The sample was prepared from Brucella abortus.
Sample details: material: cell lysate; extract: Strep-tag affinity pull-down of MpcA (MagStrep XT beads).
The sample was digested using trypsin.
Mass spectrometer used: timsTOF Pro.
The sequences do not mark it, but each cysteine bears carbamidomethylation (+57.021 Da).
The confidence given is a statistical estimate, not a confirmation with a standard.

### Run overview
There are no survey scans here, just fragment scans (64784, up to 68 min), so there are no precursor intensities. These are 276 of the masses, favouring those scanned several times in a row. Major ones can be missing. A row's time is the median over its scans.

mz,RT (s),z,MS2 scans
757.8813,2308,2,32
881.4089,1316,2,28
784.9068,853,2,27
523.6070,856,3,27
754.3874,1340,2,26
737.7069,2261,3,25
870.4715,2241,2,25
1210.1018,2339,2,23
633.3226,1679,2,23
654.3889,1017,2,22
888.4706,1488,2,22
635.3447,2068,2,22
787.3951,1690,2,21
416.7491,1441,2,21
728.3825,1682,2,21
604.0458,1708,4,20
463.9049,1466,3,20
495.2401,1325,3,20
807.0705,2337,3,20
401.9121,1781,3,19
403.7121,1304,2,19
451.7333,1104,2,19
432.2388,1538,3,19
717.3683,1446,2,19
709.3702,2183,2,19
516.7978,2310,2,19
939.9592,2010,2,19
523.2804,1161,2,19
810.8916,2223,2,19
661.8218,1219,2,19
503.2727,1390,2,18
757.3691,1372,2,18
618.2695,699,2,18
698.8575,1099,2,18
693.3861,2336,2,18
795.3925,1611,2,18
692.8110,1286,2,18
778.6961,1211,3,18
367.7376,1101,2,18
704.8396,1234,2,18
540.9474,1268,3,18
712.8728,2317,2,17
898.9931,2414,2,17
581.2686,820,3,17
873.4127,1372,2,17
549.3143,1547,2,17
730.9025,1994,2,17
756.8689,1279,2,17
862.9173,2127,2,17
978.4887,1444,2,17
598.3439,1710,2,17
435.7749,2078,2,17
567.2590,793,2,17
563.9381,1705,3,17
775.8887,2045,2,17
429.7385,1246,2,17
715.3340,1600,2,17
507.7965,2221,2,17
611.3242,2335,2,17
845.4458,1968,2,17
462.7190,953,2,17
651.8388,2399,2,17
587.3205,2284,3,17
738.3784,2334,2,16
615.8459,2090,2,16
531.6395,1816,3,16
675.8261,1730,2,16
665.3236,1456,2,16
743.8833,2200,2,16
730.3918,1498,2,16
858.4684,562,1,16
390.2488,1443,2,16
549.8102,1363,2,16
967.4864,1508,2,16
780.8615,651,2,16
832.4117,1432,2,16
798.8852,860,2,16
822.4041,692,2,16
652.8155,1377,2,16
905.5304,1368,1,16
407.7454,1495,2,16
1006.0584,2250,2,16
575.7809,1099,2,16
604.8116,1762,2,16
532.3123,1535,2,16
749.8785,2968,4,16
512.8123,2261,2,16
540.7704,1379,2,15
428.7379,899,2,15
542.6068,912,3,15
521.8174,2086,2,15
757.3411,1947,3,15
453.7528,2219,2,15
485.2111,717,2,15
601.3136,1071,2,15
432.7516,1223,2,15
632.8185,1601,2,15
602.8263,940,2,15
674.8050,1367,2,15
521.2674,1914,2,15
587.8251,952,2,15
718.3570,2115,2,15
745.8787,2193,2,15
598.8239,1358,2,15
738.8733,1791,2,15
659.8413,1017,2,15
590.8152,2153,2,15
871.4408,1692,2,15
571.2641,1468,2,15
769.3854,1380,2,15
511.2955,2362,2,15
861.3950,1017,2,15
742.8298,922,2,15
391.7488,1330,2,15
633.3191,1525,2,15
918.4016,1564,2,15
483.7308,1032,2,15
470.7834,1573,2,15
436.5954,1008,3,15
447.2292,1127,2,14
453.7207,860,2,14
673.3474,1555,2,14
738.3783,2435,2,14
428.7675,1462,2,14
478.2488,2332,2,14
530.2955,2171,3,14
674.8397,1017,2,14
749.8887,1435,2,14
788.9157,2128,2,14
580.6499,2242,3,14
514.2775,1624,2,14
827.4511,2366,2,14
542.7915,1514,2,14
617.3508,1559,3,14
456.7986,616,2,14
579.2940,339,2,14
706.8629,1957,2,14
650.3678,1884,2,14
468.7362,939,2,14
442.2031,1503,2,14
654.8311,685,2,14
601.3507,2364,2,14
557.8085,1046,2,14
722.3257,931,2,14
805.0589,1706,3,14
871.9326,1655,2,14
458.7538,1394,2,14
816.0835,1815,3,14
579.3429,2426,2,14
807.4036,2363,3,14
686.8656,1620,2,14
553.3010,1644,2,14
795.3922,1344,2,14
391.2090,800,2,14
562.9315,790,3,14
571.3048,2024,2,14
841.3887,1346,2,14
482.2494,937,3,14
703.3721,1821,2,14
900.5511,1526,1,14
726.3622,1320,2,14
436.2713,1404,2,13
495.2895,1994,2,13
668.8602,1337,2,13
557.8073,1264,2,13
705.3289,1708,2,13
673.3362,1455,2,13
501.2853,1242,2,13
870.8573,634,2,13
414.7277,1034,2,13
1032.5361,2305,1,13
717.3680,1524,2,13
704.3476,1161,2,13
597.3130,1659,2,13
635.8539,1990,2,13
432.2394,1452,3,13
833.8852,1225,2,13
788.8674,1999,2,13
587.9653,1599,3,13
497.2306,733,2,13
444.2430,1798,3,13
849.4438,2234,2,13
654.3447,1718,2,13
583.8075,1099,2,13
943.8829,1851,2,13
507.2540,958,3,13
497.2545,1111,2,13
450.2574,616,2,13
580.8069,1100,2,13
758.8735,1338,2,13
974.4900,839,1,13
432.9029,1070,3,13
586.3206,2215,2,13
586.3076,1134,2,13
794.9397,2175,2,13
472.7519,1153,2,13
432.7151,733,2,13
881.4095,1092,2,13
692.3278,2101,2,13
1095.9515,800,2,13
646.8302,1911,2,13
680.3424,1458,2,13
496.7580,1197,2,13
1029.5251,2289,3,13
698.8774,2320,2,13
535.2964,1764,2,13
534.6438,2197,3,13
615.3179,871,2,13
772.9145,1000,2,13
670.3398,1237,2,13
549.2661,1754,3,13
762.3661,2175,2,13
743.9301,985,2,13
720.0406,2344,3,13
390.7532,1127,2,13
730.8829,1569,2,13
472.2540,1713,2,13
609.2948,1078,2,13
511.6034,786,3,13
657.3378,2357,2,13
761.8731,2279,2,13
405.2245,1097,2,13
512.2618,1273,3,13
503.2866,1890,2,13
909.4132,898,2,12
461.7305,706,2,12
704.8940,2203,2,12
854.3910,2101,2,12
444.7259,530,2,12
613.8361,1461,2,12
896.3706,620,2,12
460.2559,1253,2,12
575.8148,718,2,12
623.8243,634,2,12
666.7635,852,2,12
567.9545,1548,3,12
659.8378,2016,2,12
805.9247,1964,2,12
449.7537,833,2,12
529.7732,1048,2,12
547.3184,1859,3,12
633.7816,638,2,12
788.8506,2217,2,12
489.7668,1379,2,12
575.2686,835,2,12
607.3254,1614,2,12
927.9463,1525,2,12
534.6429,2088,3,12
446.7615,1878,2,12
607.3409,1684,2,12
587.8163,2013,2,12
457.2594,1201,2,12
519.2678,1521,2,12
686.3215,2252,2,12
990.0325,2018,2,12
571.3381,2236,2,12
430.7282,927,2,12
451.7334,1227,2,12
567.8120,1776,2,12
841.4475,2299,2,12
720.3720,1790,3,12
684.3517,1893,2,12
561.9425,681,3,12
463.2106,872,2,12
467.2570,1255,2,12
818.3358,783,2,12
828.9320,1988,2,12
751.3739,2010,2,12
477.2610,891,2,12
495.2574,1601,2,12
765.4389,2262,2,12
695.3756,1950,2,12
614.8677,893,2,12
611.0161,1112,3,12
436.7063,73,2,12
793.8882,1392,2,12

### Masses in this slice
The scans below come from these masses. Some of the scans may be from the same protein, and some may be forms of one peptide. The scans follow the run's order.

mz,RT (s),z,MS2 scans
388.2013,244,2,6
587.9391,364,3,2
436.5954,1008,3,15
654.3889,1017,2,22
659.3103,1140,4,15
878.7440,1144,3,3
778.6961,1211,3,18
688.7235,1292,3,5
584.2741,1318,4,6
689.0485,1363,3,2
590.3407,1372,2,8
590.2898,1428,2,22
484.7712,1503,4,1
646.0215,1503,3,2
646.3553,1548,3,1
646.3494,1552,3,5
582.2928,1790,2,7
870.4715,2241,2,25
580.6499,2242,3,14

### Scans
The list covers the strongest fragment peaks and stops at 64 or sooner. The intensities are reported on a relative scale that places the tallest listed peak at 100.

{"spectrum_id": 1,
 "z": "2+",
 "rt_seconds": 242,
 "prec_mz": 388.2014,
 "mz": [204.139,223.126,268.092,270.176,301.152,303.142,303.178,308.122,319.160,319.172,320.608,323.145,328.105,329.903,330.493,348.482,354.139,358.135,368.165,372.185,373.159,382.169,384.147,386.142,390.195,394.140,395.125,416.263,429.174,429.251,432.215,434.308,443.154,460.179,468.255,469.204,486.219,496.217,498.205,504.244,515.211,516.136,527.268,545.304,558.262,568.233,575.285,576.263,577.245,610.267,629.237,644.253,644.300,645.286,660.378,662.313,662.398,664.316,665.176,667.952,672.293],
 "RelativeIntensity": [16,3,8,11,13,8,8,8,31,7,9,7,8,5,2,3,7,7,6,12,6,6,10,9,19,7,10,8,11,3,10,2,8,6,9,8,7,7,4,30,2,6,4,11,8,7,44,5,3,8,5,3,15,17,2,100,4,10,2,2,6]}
Possible peptides:
* LSANADGK [99%]
Ions assigned: 319.16 -> y(3), 390.20 -> y(4), 504.24 -> y(5), 575.29 -> y(6), 662.31 -> y(7), 301.15 -> y(3)-H2O, 372.19 -> y(4)-H2O, 558.26 -> y(6)-NH3, 644.30 -> y(7)-H2O, 645.29 -> y(7)-NH3, 323.15 -> y(7)-NH3++, 358.14 -> internal NADG

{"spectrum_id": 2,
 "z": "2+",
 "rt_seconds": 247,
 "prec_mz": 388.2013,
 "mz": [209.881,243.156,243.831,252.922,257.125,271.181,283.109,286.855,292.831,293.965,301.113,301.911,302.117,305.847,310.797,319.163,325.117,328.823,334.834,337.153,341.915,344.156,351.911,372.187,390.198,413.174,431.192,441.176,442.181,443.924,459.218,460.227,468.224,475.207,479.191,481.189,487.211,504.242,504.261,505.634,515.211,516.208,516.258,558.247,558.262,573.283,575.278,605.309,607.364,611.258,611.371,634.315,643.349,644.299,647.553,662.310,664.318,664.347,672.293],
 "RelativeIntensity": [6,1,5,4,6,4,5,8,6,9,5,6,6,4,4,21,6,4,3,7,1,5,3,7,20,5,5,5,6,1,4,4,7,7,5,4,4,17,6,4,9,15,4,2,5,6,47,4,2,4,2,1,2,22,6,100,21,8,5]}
The same precursor as scan 1 and at about the same time. The peaks in common include that scan's y(3), y(4), y(5), y(6) and y(7).
Possible peptides:
* LSANADGK [99%]
Ions assigned: 319.16 -> y(3), 390.20 -> y(4), 504.24 -> y(5), 575.28 -> y(6), 662.31 -> y(7), 372.19 -> y(4)-H2O, 487.21 -> y(5)-NH3, 558.25 -> y(6)-NH3, 644.30 -> y(7)-H2O, 257.13 -> internal ANA, 301.11 -> internal NAD, 344.16 -> internal SANA

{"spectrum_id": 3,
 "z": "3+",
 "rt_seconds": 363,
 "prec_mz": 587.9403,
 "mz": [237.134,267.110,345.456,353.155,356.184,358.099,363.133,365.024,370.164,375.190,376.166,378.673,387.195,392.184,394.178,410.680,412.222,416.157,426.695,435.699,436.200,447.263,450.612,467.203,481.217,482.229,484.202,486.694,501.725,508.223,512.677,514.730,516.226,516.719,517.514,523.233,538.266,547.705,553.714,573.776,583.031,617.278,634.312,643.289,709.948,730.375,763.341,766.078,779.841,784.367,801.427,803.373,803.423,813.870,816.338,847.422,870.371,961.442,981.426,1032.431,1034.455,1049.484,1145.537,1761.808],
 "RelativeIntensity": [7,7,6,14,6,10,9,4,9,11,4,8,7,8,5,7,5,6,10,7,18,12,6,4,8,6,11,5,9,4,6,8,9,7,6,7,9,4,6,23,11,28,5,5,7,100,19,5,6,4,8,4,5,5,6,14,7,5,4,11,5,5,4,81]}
Possible peptides:
* HVHENPSCAPGEKDGK [80%]
* something unlisted [20%]
Ions assigned: 447.26 -> y(4), 730.38 -> y(7), 961.44 -> y(9), 481.22 -> y(9)++, 1145.54 -> y(11), 763.34 -> y(14)++, 237.13 -> b(2), 617.28 -> b(5), 1032.43 -> b(9), 516.72 -> b(9)++, 779.84 -> b(14)++, 516.23 -> y(10)-NH3++, 356.18 -> b(3)-H2O, 392.18 -> b(7)-H2O++, 1761.81 -> parent, 412.22 -> internal PGEK

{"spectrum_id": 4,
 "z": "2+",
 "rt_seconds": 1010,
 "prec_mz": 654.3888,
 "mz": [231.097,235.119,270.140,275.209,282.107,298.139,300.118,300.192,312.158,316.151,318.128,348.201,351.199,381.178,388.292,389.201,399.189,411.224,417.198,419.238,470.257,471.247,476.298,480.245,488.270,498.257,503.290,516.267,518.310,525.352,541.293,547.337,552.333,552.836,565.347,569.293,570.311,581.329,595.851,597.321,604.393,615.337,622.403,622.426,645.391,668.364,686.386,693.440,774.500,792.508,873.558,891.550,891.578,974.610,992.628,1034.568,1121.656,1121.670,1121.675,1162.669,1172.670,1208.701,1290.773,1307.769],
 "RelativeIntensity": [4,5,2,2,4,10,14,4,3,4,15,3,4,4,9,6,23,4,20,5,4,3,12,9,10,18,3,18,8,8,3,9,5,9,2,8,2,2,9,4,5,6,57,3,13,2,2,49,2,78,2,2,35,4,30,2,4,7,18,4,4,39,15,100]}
Possible peptides:
* VSETVVAPHLKK [99%]
Ions assigned: 275.21 -> y(2), 388.29 -> y(3), 525.35 -> y(4), 622.40 -> y(5), 693.44 -> y(6), 792.51 -> y(7), 891.58 -> y(8), 992.63 -> y(9), 1121.67 -> y(10), 1208.70 -> y(11), 316.15 -> b(3), 417.20 -> b(4), 516.27 -> b(5), 615.34 -> b(6), 581.33 -> b(11)++, 974.61 -> y(9)-H2O, 552.33 -> y(10)-H2O++, 595.85 -> y(11)-H2O++, 298.14 -> b(3)-H2O, 399.19 -> b(4)-H2O, 498.26 -> b(5)-H2O, 597.32 -> b(6)-H2O, 668.36 -> b(7)-H2O, 389.20 -> a(4), 488.27 -> a(5), 1307.77 -> parent, 231.10 -> internal ET, 235.12 -> internal PH, 300.12 -> internal SET-H2O, 300.19 -> internal TVV, 318.13 -> internal SET, 348.20 -> internal PHL, 419.24 -> internal APHL, 476.30 -> internal PHLK

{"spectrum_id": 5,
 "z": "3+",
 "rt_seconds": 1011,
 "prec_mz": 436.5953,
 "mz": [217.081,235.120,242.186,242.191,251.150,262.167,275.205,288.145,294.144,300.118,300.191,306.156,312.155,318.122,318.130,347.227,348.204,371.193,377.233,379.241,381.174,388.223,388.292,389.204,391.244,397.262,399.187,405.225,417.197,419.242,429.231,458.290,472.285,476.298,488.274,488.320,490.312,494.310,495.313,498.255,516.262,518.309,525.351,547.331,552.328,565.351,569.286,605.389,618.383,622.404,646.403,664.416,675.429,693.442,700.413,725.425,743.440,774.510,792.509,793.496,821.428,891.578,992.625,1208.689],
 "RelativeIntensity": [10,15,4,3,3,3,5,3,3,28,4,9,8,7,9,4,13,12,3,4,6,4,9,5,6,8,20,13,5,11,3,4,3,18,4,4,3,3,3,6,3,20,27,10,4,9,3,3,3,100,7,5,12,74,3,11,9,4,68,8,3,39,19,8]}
The same neutral mass as scan 4, in a different charge state and at about the same time. The peaks in common include scan 4's y(3), y(4), y(5), y(6), y(7), y(8), y(9) and y(11).
Possible peptides:
* VSETVVAPHLKK [99%]
Ions assigned: 275.21 -> y(2), 388.29 -> y(3), 525.35 -> y(4), 622.40 -> y(5), 693.44 -> y(6), 347.23 -> y(6)++, 792.51 -> y(7), 891.58 -> y(8), 992.63 -> y(9), 1208.69 -> y(11), 417.20 -> b(4), 516.26 -> b(5), 552.33 -> y(10)-H2O++, 399.19 -> b(4)-H2O, 498.26 -> b(5)-H2O, 389.20 -> a(4), 488.27 -> a(5), 217.08 -> internal SE, 235.12 -> internal PH, 242.19 -> internal LK, 251.15 -> internal HL, 300.12 -> internal SET-H2O, 300.19 -> internal TVV, 306.16 -> internal APH, 318.13 -> internal SET, 348.20 -> internal PHL, 405.23 -> internal VAPH, 419.24 -> internal APHL, 429.23 -> internal ETVV, 476.30 -> internal PHLK

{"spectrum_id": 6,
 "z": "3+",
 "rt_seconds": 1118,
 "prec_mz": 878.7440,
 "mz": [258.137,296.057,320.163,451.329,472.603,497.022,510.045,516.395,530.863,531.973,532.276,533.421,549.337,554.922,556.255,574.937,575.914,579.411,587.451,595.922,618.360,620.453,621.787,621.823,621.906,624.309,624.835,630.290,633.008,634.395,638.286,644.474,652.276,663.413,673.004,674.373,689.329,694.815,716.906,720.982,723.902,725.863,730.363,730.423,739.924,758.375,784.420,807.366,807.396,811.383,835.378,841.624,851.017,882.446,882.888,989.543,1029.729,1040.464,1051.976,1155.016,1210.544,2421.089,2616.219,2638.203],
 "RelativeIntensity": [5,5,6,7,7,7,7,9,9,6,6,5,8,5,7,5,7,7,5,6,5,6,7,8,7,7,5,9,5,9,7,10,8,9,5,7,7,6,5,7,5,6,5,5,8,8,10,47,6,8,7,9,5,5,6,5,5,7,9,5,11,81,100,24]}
Possible peptides:
* LTPGYHGFHVHENPSCAPGEKDGK [60%]
* something unlisted [40%]
Ions assigned: 730.36 -> y(7), 630.29 -> y(12)++, 694.82 -> y(13)++, 1051.98 -> y(19)++, 1210.54 -> y(22)++, 807.37 -> y(22)+++, 532.28 -> b(5)

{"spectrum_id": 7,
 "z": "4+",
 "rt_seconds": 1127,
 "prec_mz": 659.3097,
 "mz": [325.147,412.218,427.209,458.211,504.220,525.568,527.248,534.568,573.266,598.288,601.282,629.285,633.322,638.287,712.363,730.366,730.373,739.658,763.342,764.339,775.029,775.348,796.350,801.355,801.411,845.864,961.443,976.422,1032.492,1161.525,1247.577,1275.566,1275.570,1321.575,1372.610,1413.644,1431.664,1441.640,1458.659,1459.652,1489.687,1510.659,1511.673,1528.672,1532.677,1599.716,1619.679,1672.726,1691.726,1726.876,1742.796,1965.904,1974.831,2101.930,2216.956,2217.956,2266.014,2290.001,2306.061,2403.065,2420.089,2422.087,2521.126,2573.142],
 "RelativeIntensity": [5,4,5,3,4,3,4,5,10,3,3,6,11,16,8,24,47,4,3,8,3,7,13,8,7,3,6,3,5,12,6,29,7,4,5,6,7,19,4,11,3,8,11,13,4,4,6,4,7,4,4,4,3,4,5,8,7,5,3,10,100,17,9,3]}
Possible peptides:
* LTPGYHGFHVHENPSCAPGEKDGK [90%]
Ions assigned: 633.32 -> y(6), 730.37 -> y(7), 801.41 -> y(8), 961.44 -> y(9), 573.27 -> y(11)++, 763.34 -> y(14)++, 1965.90 -> y(18), 2266.01 -> y(20), 2420.09 -> y(22), 2521.13 -> y(23), 1489.69 -> b(13), 712.36 -> y(7)-H2O, 2403.07 -> y(22)-NH3, 412.22 -> internal PGEK, 527.25 -> internal PGEKD

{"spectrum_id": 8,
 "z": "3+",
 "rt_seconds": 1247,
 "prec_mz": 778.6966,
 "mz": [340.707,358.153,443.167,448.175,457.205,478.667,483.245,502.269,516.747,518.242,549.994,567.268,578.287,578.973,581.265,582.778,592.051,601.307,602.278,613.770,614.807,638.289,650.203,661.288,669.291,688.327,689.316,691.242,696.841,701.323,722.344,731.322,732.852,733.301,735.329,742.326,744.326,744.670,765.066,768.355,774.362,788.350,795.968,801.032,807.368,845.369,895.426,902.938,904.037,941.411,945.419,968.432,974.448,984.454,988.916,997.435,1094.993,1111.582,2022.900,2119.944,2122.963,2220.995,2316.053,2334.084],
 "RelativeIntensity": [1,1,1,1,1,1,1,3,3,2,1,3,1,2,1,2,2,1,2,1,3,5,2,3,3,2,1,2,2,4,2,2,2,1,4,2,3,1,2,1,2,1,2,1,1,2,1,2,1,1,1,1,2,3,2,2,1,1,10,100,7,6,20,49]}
Against scan 7, the neutral mass is about 300.14 Da lighter. Shifted by that mass: scan 7's y(9) to 661.29 (y(6) here), y(22) to 2119.94 (y(19) here), y(23) to 2221.00 (y(20) here).
Possible peptides:
* LTPGYHGFHVHENPSCAPGEK [90%]
Ions assigned: 661.29 -> y(6), 845.37 -> y(8), 731.32 -> y(13)++, 2022.90 -> y(18), 2119.94 -> y(19), 2221.00 -> y(20), 688.33 -> b(12)++, 483.25 -> y(5)-H2O, 941.41 -> y(9)-H2O, 974.45 -> y(17)-H2O++, 614.81 -> b(11)-H2O++

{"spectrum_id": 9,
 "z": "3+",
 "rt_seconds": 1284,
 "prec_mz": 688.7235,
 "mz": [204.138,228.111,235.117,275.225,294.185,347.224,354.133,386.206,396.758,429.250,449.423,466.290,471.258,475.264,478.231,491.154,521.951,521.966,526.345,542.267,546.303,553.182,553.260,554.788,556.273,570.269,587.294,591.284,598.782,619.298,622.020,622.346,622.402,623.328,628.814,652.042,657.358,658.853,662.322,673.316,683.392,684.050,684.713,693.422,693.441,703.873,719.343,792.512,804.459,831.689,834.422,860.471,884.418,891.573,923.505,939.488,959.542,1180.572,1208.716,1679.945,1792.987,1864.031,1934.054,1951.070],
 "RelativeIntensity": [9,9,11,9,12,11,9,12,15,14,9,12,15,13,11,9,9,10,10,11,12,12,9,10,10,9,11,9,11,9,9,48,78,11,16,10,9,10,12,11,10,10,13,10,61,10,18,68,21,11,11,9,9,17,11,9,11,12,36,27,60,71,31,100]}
Relative to scan 5, the neutral mass is about 756.38 Da heavier. The peaks in common include that scan's y(5), y(6), y(6)++, y(7), y(8) and y(11).
Possible peptides:
* LSANADGKVSETVVAPHLKK [99%]
Ions assigned: 622.40 -> y(5), 693.44 -> y(6), 347.22 -> y(6)++, 792.51 -> y(7), 396.76 -> y(7)++, 891.57 -> y(8), 1208.72 -> y(11), 804.46 -> y(15)++, 1792.99 -> y(17), 1864.03 -> y(18), 1951.07 -> y(19), 386.21 -> b(4), 587.29 -> b(12)++, 923.51 -> y(18)-H2O++, 1934.05 -> y(19)-NH3, 235.12 -> internal PH

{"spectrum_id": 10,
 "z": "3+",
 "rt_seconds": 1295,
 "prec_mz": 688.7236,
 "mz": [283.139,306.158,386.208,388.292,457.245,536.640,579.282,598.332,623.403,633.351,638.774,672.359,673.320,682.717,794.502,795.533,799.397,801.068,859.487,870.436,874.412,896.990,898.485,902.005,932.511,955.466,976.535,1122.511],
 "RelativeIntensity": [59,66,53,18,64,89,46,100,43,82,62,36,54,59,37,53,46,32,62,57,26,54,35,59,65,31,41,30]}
Possible peptides:
* LSANADGKVSETVVAPHLKK [90%]
Ions assigned: 388.29 -> y(3), 896.99 -> y(17)++, 598.33 -> y(17)+++, 932.51 -> y(18)++, 386.21 -> b(4), 457.25 -> b(5), 682.72 -> parent-H2O+++, 306.16 -> internal APH

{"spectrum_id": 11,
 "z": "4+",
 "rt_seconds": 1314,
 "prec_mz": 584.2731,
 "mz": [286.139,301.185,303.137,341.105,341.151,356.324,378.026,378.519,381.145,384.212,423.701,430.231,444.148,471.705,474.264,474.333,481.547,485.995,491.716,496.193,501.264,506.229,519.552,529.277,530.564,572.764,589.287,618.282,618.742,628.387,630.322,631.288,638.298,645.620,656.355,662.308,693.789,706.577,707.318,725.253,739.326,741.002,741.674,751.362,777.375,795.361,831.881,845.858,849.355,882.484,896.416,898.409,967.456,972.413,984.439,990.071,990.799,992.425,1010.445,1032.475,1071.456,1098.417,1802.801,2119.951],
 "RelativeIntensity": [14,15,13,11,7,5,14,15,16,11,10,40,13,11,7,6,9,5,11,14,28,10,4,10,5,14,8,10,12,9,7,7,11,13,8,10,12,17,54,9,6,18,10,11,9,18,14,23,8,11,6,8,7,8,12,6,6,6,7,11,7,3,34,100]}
Against scan 7, this peptide measures about 300.15 Da lighter. Shifted by that mass: scan 7's y(7) to 430.23 (y(4) here), y(8) to 501.26 (y(5) here), y(22) to 2119.95 (y(19) here).
Possible peptides:
* LTPGYHGFHVHENPSCAPGEK [90%]
Ions assigned: 430.23 -> y(4), 501.26 -> y(5), 1802.80 -> y(16), 2119.95 -> y(19), 707.32 -> y(19)+++, 741.00 -> y(20)+++, 471.71 -> y(9)-NH3++

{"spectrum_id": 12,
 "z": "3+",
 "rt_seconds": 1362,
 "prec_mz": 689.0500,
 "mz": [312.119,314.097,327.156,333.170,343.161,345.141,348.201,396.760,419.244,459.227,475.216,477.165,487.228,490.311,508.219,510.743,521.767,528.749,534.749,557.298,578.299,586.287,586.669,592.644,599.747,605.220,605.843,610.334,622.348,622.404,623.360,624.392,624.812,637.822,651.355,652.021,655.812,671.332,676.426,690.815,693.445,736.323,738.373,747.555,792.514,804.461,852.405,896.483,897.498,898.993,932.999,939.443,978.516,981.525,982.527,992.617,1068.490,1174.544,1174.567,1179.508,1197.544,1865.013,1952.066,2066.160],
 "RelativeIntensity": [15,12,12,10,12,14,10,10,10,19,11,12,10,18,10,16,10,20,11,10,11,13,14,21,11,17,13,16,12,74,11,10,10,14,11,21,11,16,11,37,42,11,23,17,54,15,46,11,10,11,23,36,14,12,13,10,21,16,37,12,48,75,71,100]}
Against scan 9, the neutral mass is about 0.98 Da heavier. Shared peaks include scan 9's y(5), y(6), y(7), y(7)++ and y(15)++. Shifted by that mass: scan 9's y(18) to 1865.01, y(19) to 1952.07.
Possible peptides:
* LSAN[Deamidated]ADGKVSETVVAPHLKK [85%]
* something unlisted [15%]
Ions assigned: 622.40 -> y(5), 693.45 -> y(6), 792.51 -> y(7), 396.76 -> y(7)++, 992.62 -> y(9), 804.46 -> y(15)++, 897.50 -> y(17)++, 1865.01 -> y(18), 933.00 -> y(18)++, 622.35 -> y(18)+++, 1952.07 -> y(19), 651.36 -> y(19)+++, 1174.57 -> b(12), 676.43 -> y(6)-NH3, 528.75 -> b(11)-NH3++, 345.14 -> internal SAN[Deamidated]A, 419.24 -> internal APHL

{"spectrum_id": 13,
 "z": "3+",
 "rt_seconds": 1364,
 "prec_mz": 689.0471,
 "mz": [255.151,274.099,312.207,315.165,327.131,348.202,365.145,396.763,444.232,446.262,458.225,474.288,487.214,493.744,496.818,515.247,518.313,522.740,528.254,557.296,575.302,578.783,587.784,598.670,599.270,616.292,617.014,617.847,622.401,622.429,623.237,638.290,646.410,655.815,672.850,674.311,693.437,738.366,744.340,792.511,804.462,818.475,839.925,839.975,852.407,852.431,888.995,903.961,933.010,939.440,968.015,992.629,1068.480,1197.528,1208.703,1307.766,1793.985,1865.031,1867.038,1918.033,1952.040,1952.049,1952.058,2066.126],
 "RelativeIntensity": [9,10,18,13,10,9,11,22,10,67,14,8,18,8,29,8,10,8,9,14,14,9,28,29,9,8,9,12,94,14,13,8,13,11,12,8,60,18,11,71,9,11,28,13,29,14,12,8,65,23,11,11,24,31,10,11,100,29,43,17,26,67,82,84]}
The same precursor as scan 12 and at about the same time. The peaks in common include scan 12's y(6), y(7), y(7)++, y(9), y(15)++, y(18), y(18)++ and y(19).
Possible peptides:
* LSAN[Deamidated]ADGKVSETVVAPHLKK [95%]
Ions assigned: 622.40 -> y(5), 693.44 -> y(6), 792.51 -> y(7), 396.76 -> y(7)++, 992.63 -> y(9), 496.82 -> y(9)++, 1208.70 -> y(11), 1307.77 -> y(12), 804.46 -> y(15)++, 839.98 -> y(16)++, 1793.99 -> y(17), 1865.03 -> y(18), 933.01 -> y(18)++, 1952.04 -> y(19), 458.23 -> b(5), 587.78 -> b(12)++, 889.00 -> y(17)-NH3++, 968.02 -> y(19)-NH3++, 528.25 -> b(11)-H2O++, 578.78 -> b(12)-H2O++, 348.20 -> internal PHL

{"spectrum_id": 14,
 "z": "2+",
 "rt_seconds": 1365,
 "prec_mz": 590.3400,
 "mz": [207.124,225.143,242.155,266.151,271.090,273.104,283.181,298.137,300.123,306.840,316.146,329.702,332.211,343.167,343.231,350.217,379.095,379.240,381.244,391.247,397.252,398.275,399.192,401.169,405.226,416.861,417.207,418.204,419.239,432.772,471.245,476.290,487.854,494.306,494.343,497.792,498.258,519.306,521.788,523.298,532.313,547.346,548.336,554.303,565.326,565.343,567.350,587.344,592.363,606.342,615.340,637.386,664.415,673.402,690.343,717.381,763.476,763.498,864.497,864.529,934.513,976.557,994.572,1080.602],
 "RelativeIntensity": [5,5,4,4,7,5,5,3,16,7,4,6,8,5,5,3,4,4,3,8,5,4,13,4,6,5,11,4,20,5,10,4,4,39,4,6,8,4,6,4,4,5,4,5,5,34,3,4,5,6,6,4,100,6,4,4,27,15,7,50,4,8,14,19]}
Against scan 4, this peptide measures about 128.10 Da lighter. The peaks in common include scan 4's b(3) and b(6). Moved by the same mass: that scan's y(4) to 397.25 (y(3) here), y(5) to 494.31 (y(4) here), y(6) to 565.34 (y(5) here), y(7) to 664.42 (y(6) here), y(8) to 763.48 (y(7) here).
Possible peptides:
* VSETVVAPHLK [99%]
Ions assigned: 397.25 -> y(3), 494.31 -> y(4), 565.34 -> y(5), 283.18 -> y(5)++, 664.42 -> y(6), 763.48 -> y(7), 864.53 -> y(8), 432.77 -> y(8)++, 1080.60 -> y(10), 316.15 -> b(3), 615.34 -> b(6), 976.56 -> y(9)-NH3, 298.14 -> b(3)-H2O, 399.19 -> b(4)-H2O, 498.26 -> b(5)-H2O, 405.23 -> internal VAPH, 419.24 -> internal APHL

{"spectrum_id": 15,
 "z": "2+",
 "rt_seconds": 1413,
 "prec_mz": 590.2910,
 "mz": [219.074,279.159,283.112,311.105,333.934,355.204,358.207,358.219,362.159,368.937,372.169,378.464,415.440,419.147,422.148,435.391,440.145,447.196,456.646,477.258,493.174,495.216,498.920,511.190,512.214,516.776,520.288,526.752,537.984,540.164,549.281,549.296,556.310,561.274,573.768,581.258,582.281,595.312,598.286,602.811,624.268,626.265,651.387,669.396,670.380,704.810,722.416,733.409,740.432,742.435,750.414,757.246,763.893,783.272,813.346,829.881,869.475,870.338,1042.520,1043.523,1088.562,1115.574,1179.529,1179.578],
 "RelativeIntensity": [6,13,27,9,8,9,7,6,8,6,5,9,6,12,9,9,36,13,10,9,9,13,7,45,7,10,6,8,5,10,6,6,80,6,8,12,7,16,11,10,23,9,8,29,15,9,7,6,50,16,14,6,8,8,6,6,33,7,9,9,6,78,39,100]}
Possible peptides:
* M[Oxidation]YEALPTGPGK [99%]
Ions assigned: 358.21 -> y(4), 556.31 -> y(6), 669.40 -> y(7), 740.43 -> y(8), 869.48 -> y(9), 516.78 -> y(10)++, 311.11 -> b(2), 440.15 -> b(3), 511.19 -> b(4), 624.27 -> b(5), 651.39 -> y(7)-H2O, 722.42 -> y(8)-H2O, 493.17 -> b(4)-H2O, 283.11 -> a(2), 1179.58 -> parent

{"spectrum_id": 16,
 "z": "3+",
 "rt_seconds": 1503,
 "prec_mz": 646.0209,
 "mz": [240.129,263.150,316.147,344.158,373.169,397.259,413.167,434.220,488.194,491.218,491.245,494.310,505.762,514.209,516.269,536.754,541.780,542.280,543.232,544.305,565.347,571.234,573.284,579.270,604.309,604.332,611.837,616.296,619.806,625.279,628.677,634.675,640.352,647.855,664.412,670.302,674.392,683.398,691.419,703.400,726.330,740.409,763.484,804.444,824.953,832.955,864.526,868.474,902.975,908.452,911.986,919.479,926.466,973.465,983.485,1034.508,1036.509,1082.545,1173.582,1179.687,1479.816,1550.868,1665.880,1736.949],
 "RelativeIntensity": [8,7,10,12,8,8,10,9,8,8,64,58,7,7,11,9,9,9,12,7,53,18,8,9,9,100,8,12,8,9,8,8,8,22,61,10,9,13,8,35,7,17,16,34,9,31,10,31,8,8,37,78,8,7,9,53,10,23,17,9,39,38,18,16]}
Against scan 9, this peptide measures about 128.11 Da lighter. Moved by the same mass, divided by the ion's charge: that scan's y(6) to 565.35 (y(5) here), y(7) to 664.41 (y(6) here), y(15)++ to 740.41 (y(14)++ here).
Possible peptides:
* LSANADGKVSETVVAPHLK [99%]
Ions assigned: 397.26 -> y(3), 494.31 -> y(4), 565.35 -> y(5), 664.41 -> y(6), 763.48 -> y(7), 864.53 -> y(8), 1179.69 -> y(11), 1479.82 -> y(14), 740.41 -> y(14)++, 1550.87 -> y(15), 832.96 -> y(16)++, 868.47 -> y(17)++, 911.99 -> y(18)++, 1173.58 -> b(12), 674.39 -> y(13)-NH3++, 902.98 -> y(18)-H2O++, 926.47 -> b(10)-NH3, 640.35 -> parent-NH3+++, 344.16 -> internal SANA
Apparently also in the isolation window: GSLDDTVIGEGTK (2+, m/z 646.32): 491.25 -> y(5), 604.33 -> y(6), 703.40 -> y(7), 804.44 -> y(8), 919.48 -> y(9), 1034.51 -> y(10)

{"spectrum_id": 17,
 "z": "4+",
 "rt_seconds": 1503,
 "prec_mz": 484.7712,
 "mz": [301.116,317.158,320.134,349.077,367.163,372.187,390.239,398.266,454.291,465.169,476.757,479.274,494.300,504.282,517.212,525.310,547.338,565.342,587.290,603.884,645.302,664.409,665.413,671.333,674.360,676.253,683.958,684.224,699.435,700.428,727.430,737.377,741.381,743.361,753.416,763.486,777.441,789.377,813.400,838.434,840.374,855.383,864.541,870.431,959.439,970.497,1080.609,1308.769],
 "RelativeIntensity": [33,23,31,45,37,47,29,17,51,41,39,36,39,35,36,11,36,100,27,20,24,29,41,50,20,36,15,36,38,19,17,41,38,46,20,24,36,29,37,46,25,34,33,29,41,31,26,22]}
Same neutral mass as scan 16, at another charge and at about the same time. Shared peaks include that scan's y(4), y(5), y(6), y(7) and y(8).
Possible peptides:
* LSANADGKVSETVVAPHLK [90%]
Ions assigned: 494.30 -> y(4), 565.34 -> y(5), 664.41 -> y(6), 763.49 -> y(7), 864.54 -> y(8), 1080.61 -> y(10), 587.29 -> b(12)++, 838.43 -> b(9)-H2O, 301.12 -> internal NAD, 372.19 -> internal ADGK

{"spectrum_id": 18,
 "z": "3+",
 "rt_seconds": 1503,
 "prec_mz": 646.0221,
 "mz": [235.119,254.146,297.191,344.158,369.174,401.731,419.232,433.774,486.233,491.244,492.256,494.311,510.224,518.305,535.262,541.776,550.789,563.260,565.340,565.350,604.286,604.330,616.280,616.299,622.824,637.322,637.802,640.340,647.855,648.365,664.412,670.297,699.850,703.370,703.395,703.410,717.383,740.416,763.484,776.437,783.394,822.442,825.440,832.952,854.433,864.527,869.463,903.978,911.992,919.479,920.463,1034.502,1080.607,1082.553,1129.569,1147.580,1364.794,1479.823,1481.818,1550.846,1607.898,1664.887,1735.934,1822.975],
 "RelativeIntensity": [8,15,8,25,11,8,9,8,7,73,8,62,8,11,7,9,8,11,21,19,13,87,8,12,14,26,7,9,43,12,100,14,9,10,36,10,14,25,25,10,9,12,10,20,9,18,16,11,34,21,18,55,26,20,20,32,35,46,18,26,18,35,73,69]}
The same precursor as scan 16 and at about the same time. Recurring here: scan 16's y(6), y(7), y(8), y(14), y(14)++, y(15), y(16)++ and y(18)++.
Possible peptides:
* LSANADGKVSETVVAPHLK [99%]
Ions assigned: 494.31 -> y(4), 565.35 -> y(5), 664.41 -> y(6), 763.48 -> y(7), 864.53 -> y(8), 1080.61 -> y(10), 1364.79 -> y(13), 1479.82 -> y(14), 740.42 -> y(14)++, 1550.85 -> y(15), 1664.89 -> y(16), 832.95 -> y(16)++, 1735.93 -> y(17), 1822.98 -> y(18), 911.99 -> y(18)++, 254.15 -> b(3)-H2O, 369.17 -> b(4)-NH3, 640.34 -> parent-NH3+++, 235.12 -> internal PH, 344.16 -> internal SANA
Apparently also in the isolation window: GSLDDTVIGEGTK (2+, m/z 646.32): 491.24 -> y(5), 604.33 -> y(6), 703.40 -> y(7), 919.48 -> y(9), 1034.50 -> y(10), 1147.58 -> y(11)

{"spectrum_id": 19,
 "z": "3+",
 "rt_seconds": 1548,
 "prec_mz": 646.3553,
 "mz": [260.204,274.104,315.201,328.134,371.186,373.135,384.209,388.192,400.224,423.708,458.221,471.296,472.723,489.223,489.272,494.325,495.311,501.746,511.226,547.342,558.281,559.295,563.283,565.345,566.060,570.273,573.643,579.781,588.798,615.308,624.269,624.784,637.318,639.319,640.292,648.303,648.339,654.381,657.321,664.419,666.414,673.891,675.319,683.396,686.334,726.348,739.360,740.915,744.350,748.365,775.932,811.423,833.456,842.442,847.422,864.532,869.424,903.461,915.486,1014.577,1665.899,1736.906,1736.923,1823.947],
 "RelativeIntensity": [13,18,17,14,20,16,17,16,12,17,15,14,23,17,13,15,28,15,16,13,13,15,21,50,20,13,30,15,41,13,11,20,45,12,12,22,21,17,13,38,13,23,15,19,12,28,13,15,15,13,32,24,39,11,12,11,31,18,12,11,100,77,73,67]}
Against scan 17, the neutral mass is about 0.99 Da heavier. The peaks in common include scan 17's y(5), y(6) and y(8).
Possible peptides:
* LSAN[Deamidated]ADGKVSETVVAPHLK [70%]
* LSANADGKVSETVVAPHLK isolated at M+1 [10%]
* something unlisted [20%]
Ions assigned (best match): 565.35 -> y(5), 664.42 -> y(6), 864.53 -> y(8), 654.38 -> y(12)++, 775.93 -> y(15)++, 1665.90 -> y(16), 833.46 -> y(16)++, 1736.92 -> y(17), 1823.95 -> y(18), 458.22 -> b(5), 637.32 -> b(13)++, 673.89 -> y(13)-H2O++, 903.46 -> y(18)-H2O++, 274.10 -> internal SAN[Deamidated], 315.20 -> internal KVS, 373.14 -> internal AN[Deamidated]AD

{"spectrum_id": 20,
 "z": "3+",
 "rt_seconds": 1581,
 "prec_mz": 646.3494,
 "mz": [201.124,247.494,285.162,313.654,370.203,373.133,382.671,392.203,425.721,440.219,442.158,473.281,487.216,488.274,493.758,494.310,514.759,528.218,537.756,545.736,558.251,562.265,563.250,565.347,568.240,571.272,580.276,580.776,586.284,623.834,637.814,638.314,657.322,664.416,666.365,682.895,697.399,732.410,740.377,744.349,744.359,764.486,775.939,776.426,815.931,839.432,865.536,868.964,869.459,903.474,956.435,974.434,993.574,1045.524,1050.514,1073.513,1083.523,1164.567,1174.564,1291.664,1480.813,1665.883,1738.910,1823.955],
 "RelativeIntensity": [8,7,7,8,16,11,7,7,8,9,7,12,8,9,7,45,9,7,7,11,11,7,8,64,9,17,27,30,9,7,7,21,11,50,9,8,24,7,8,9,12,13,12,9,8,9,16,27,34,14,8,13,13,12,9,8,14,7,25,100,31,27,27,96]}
Compared with scan 17, the neutral mass is about 0.97 Da heavier. Recurring here: that scan's y(4), y(5) and y(6).
Possible peptides:
* LSAN[Deamidated]ADGKVSETVVAPHLK [85%]
* something unlisted [15%]
Ions assigned: 494.31 -> y(4), 565.35 -> y(5), 664.42 -> y(6), 993.57 -> y(9), 682.90 -> y(13)++, 775.94 -> y(15)++, 1665.88 -> y(16), 868.96 -> y(17)++, 1823.96 -> y(18), 201.12 -> b(2), 1073.51 -> b(11), 1174.56 -> b(12), 839.43 -> b(17)++, 903.47 -> y(18)-H2O++, 440.22 -> b(5)-H2O, 1045.52 -> a(11), 869.46 -> y(17)++ isotope

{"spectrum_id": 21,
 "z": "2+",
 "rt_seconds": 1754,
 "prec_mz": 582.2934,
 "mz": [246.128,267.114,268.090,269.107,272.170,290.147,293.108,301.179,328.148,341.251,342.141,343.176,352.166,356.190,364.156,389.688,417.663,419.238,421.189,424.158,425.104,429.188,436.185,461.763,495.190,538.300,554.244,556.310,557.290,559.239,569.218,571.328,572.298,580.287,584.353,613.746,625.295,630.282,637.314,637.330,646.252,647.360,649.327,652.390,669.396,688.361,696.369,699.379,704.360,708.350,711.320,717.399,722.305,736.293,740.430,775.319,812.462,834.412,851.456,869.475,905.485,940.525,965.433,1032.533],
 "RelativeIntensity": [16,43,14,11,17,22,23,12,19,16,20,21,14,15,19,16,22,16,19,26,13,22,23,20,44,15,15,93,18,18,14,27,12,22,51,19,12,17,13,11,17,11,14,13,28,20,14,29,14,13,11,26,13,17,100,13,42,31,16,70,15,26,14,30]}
Relative to scan 15, this peptide measures about 16.00 Da lighter. Shared peaks include scan 15's y(6), y(7), y(8) and y(9). Moved by the same mass: scan 15's b(3) to 424.16, b(4) to 495.19.
Possible peptides:
* MYEALPTGPGK [99%]
Ions assigned: 556.31 -> y(6), 669.40 -> y(7), 740.43 -> y(8), 869.48 -> y(9), 1032.53 -> y(10), 424.16 -> b(3), 495.19 -> b(4), 538.30 -> y(6)-H2O, 851.46 -> y(9)-H2O, 267.11 -> a(2)

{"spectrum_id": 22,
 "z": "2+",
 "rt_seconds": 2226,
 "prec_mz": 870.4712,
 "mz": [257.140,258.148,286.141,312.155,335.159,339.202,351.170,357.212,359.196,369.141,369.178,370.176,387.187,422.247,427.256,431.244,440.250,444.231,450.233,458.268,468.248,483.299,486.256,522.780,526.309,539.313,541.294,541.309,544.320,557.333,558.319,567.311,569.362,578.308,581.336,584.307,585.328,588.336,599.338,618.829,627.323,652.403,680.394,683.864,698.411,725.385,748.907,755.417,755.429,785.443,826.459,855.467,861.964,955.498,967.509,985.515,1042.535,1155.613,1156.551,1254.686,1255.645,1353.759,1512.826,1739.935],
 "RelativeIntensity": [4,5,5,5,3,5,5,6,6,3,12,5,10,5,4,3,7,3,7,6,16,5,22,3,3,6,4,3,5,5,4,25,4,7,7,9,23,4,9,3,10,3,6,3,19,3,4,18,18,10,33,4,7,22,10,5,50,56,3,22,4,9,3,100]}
Possible peptides:
* EVGTVVISEAPGGLHFK [99%]
Ions assigned: 431.24 -> y(3), 544.32 -> y(4), 755.42 -> y(7), 826.46 -> y(8), 955.50 -> y(9), 1042.54 -> y(10), 1155.61 -> y(11), 578.31 -> y(11)++, 1254.69 -> y(12), 1353.76 -> y(13), 286.14 -> b(3), 387.19 -> b(4), 486.26 -> b(5), 585.33 -> b(6), 698.41 -> b(7), 785.44 -> b(8), 985.52 -> b(10), 369.18 -> b(4)-H2O, 468.25 -> b(5)-H2O, 567.31 -> b(6)-H2O, 680.39 -> b(7)-H2O, 967.51 -> b(10)-H2O, 258.15 -> a(3), 557.33 -> a(6), 861.96 -> parent-NH3++, 1739.94 -> parent, 357.21 -> internal VGTV

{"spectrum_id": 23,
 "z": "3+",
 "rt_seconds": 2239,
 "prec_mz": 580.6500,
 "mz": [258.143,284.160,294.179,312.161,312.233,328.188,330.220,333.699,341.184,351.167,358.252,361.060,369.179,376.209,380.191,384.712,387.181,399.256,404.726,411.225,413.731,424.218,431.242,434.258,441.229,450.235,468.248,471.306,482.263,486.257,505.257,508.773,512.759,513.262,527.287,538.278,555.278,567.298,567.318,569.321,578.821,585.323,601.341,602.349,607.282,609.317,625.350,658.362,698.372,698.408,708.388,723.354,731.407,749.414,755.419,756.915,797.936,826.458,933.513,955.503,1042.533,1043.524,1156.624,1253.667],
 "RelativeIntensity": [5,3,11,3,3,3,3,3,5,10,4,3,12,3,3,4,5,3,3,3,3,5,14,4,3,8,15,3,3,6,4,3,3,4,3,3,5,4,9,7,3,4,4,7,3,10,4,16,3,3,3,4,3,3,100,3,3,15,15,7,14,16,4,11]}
Same neutral mass as scan 22, in a different charge state and at about the same time. Recurring here: scan 22's b(5), b(6), b(7), y(3), y(7), y(8), y(9) and y(10).
Possible peptides:
* EVGTVVISEAPGGLHFK [99%]
Ions assigned: 294.18 -> y(2), 431.24 -> y(3), 601.34 -> y(5), 658.36 -> y(6), 755.42 -> y(7), 826.46 -> y(8), 413.73 -> y(8)++, 955.50 -> y(9), 1042.53 -> y(10), 387.18 -> b(4), 486.26 -> b(5), 585.32 -> b(6), 698.41 -> b(7), 512.76 -> y(10)-H2O++, 513.26 -> y(10)-NH3++, 369.18 -> b(4)-H2O, 468.25 -> b(5)-H2O, 567.32 -> b(6)-H2O, 258.14 -> a(3), 609.32 -> internal PGGLHF

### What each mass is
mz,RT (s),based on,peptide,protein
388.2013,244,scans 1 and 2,LSANADGK,sodC
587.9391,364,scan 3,HVHENPSCAPGEKDGK (uncertain),"sodC, if the peptide is right"
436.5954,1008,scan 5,VSETVVAPHLKK,sodC
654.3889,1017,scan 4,VSETVVAPHLKK,sodC
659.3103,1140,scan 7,LTPGYHGFHVHENPSCAPGEKDGK,sodC
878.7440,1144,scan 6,LTPGYHGFHVHENPSCAPGEKDGK (uncertain),"sodC, if the peptide is right"
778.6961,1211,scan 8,LTPGYHGFHVHENPSCAPGEK,sodC
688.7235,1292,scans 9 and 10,LSANADGKVSETVVAPHLKK,sodC
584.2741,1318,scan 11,LTPGYHGFHVHENPSCAPGEK,sodC
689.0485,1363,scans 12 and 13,LSAN[Deamidated]ADGKVSETVVAPHLKK,sodC
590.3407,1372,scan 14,VSETVVAPHLK,sodC
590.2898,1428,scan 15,M[Oxidation]YEALPTGPGK,sodC
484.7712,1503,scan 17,LSANADGKVSETVVAPHLK,sodC
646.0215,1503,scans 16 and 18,LSANADGKVSETVVAPHLK,sodC
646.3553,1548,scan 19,LSAN[Deamidated]ADGKVSETVVAPHLK (uncertain),sodC
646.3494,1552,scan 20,LSAN[Deamidated]ADGKVSETVVAPHLK,sodC
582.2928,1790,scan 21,MYEALPTGPGK,sodC
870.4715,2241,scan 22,EVGTVVISEAPGGLHFK,sodC
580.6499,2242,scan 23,EVGTVVISEAPGGLHFK,sodC

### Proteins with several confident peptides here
- Scans 1, 2, 4, 5, 7, 8, 9, 10, 11, 12, 13, 14, 15, 16, 17, 18, 19, 20, 21, 22 and 23: 9 peptides of Superoxide dismutase [Cu-Zn] (sodC, P15453). These scans cover residues 26-53, 59-82 and 116-135 of its 173 residues. Scans 3 and 6 may belong here too.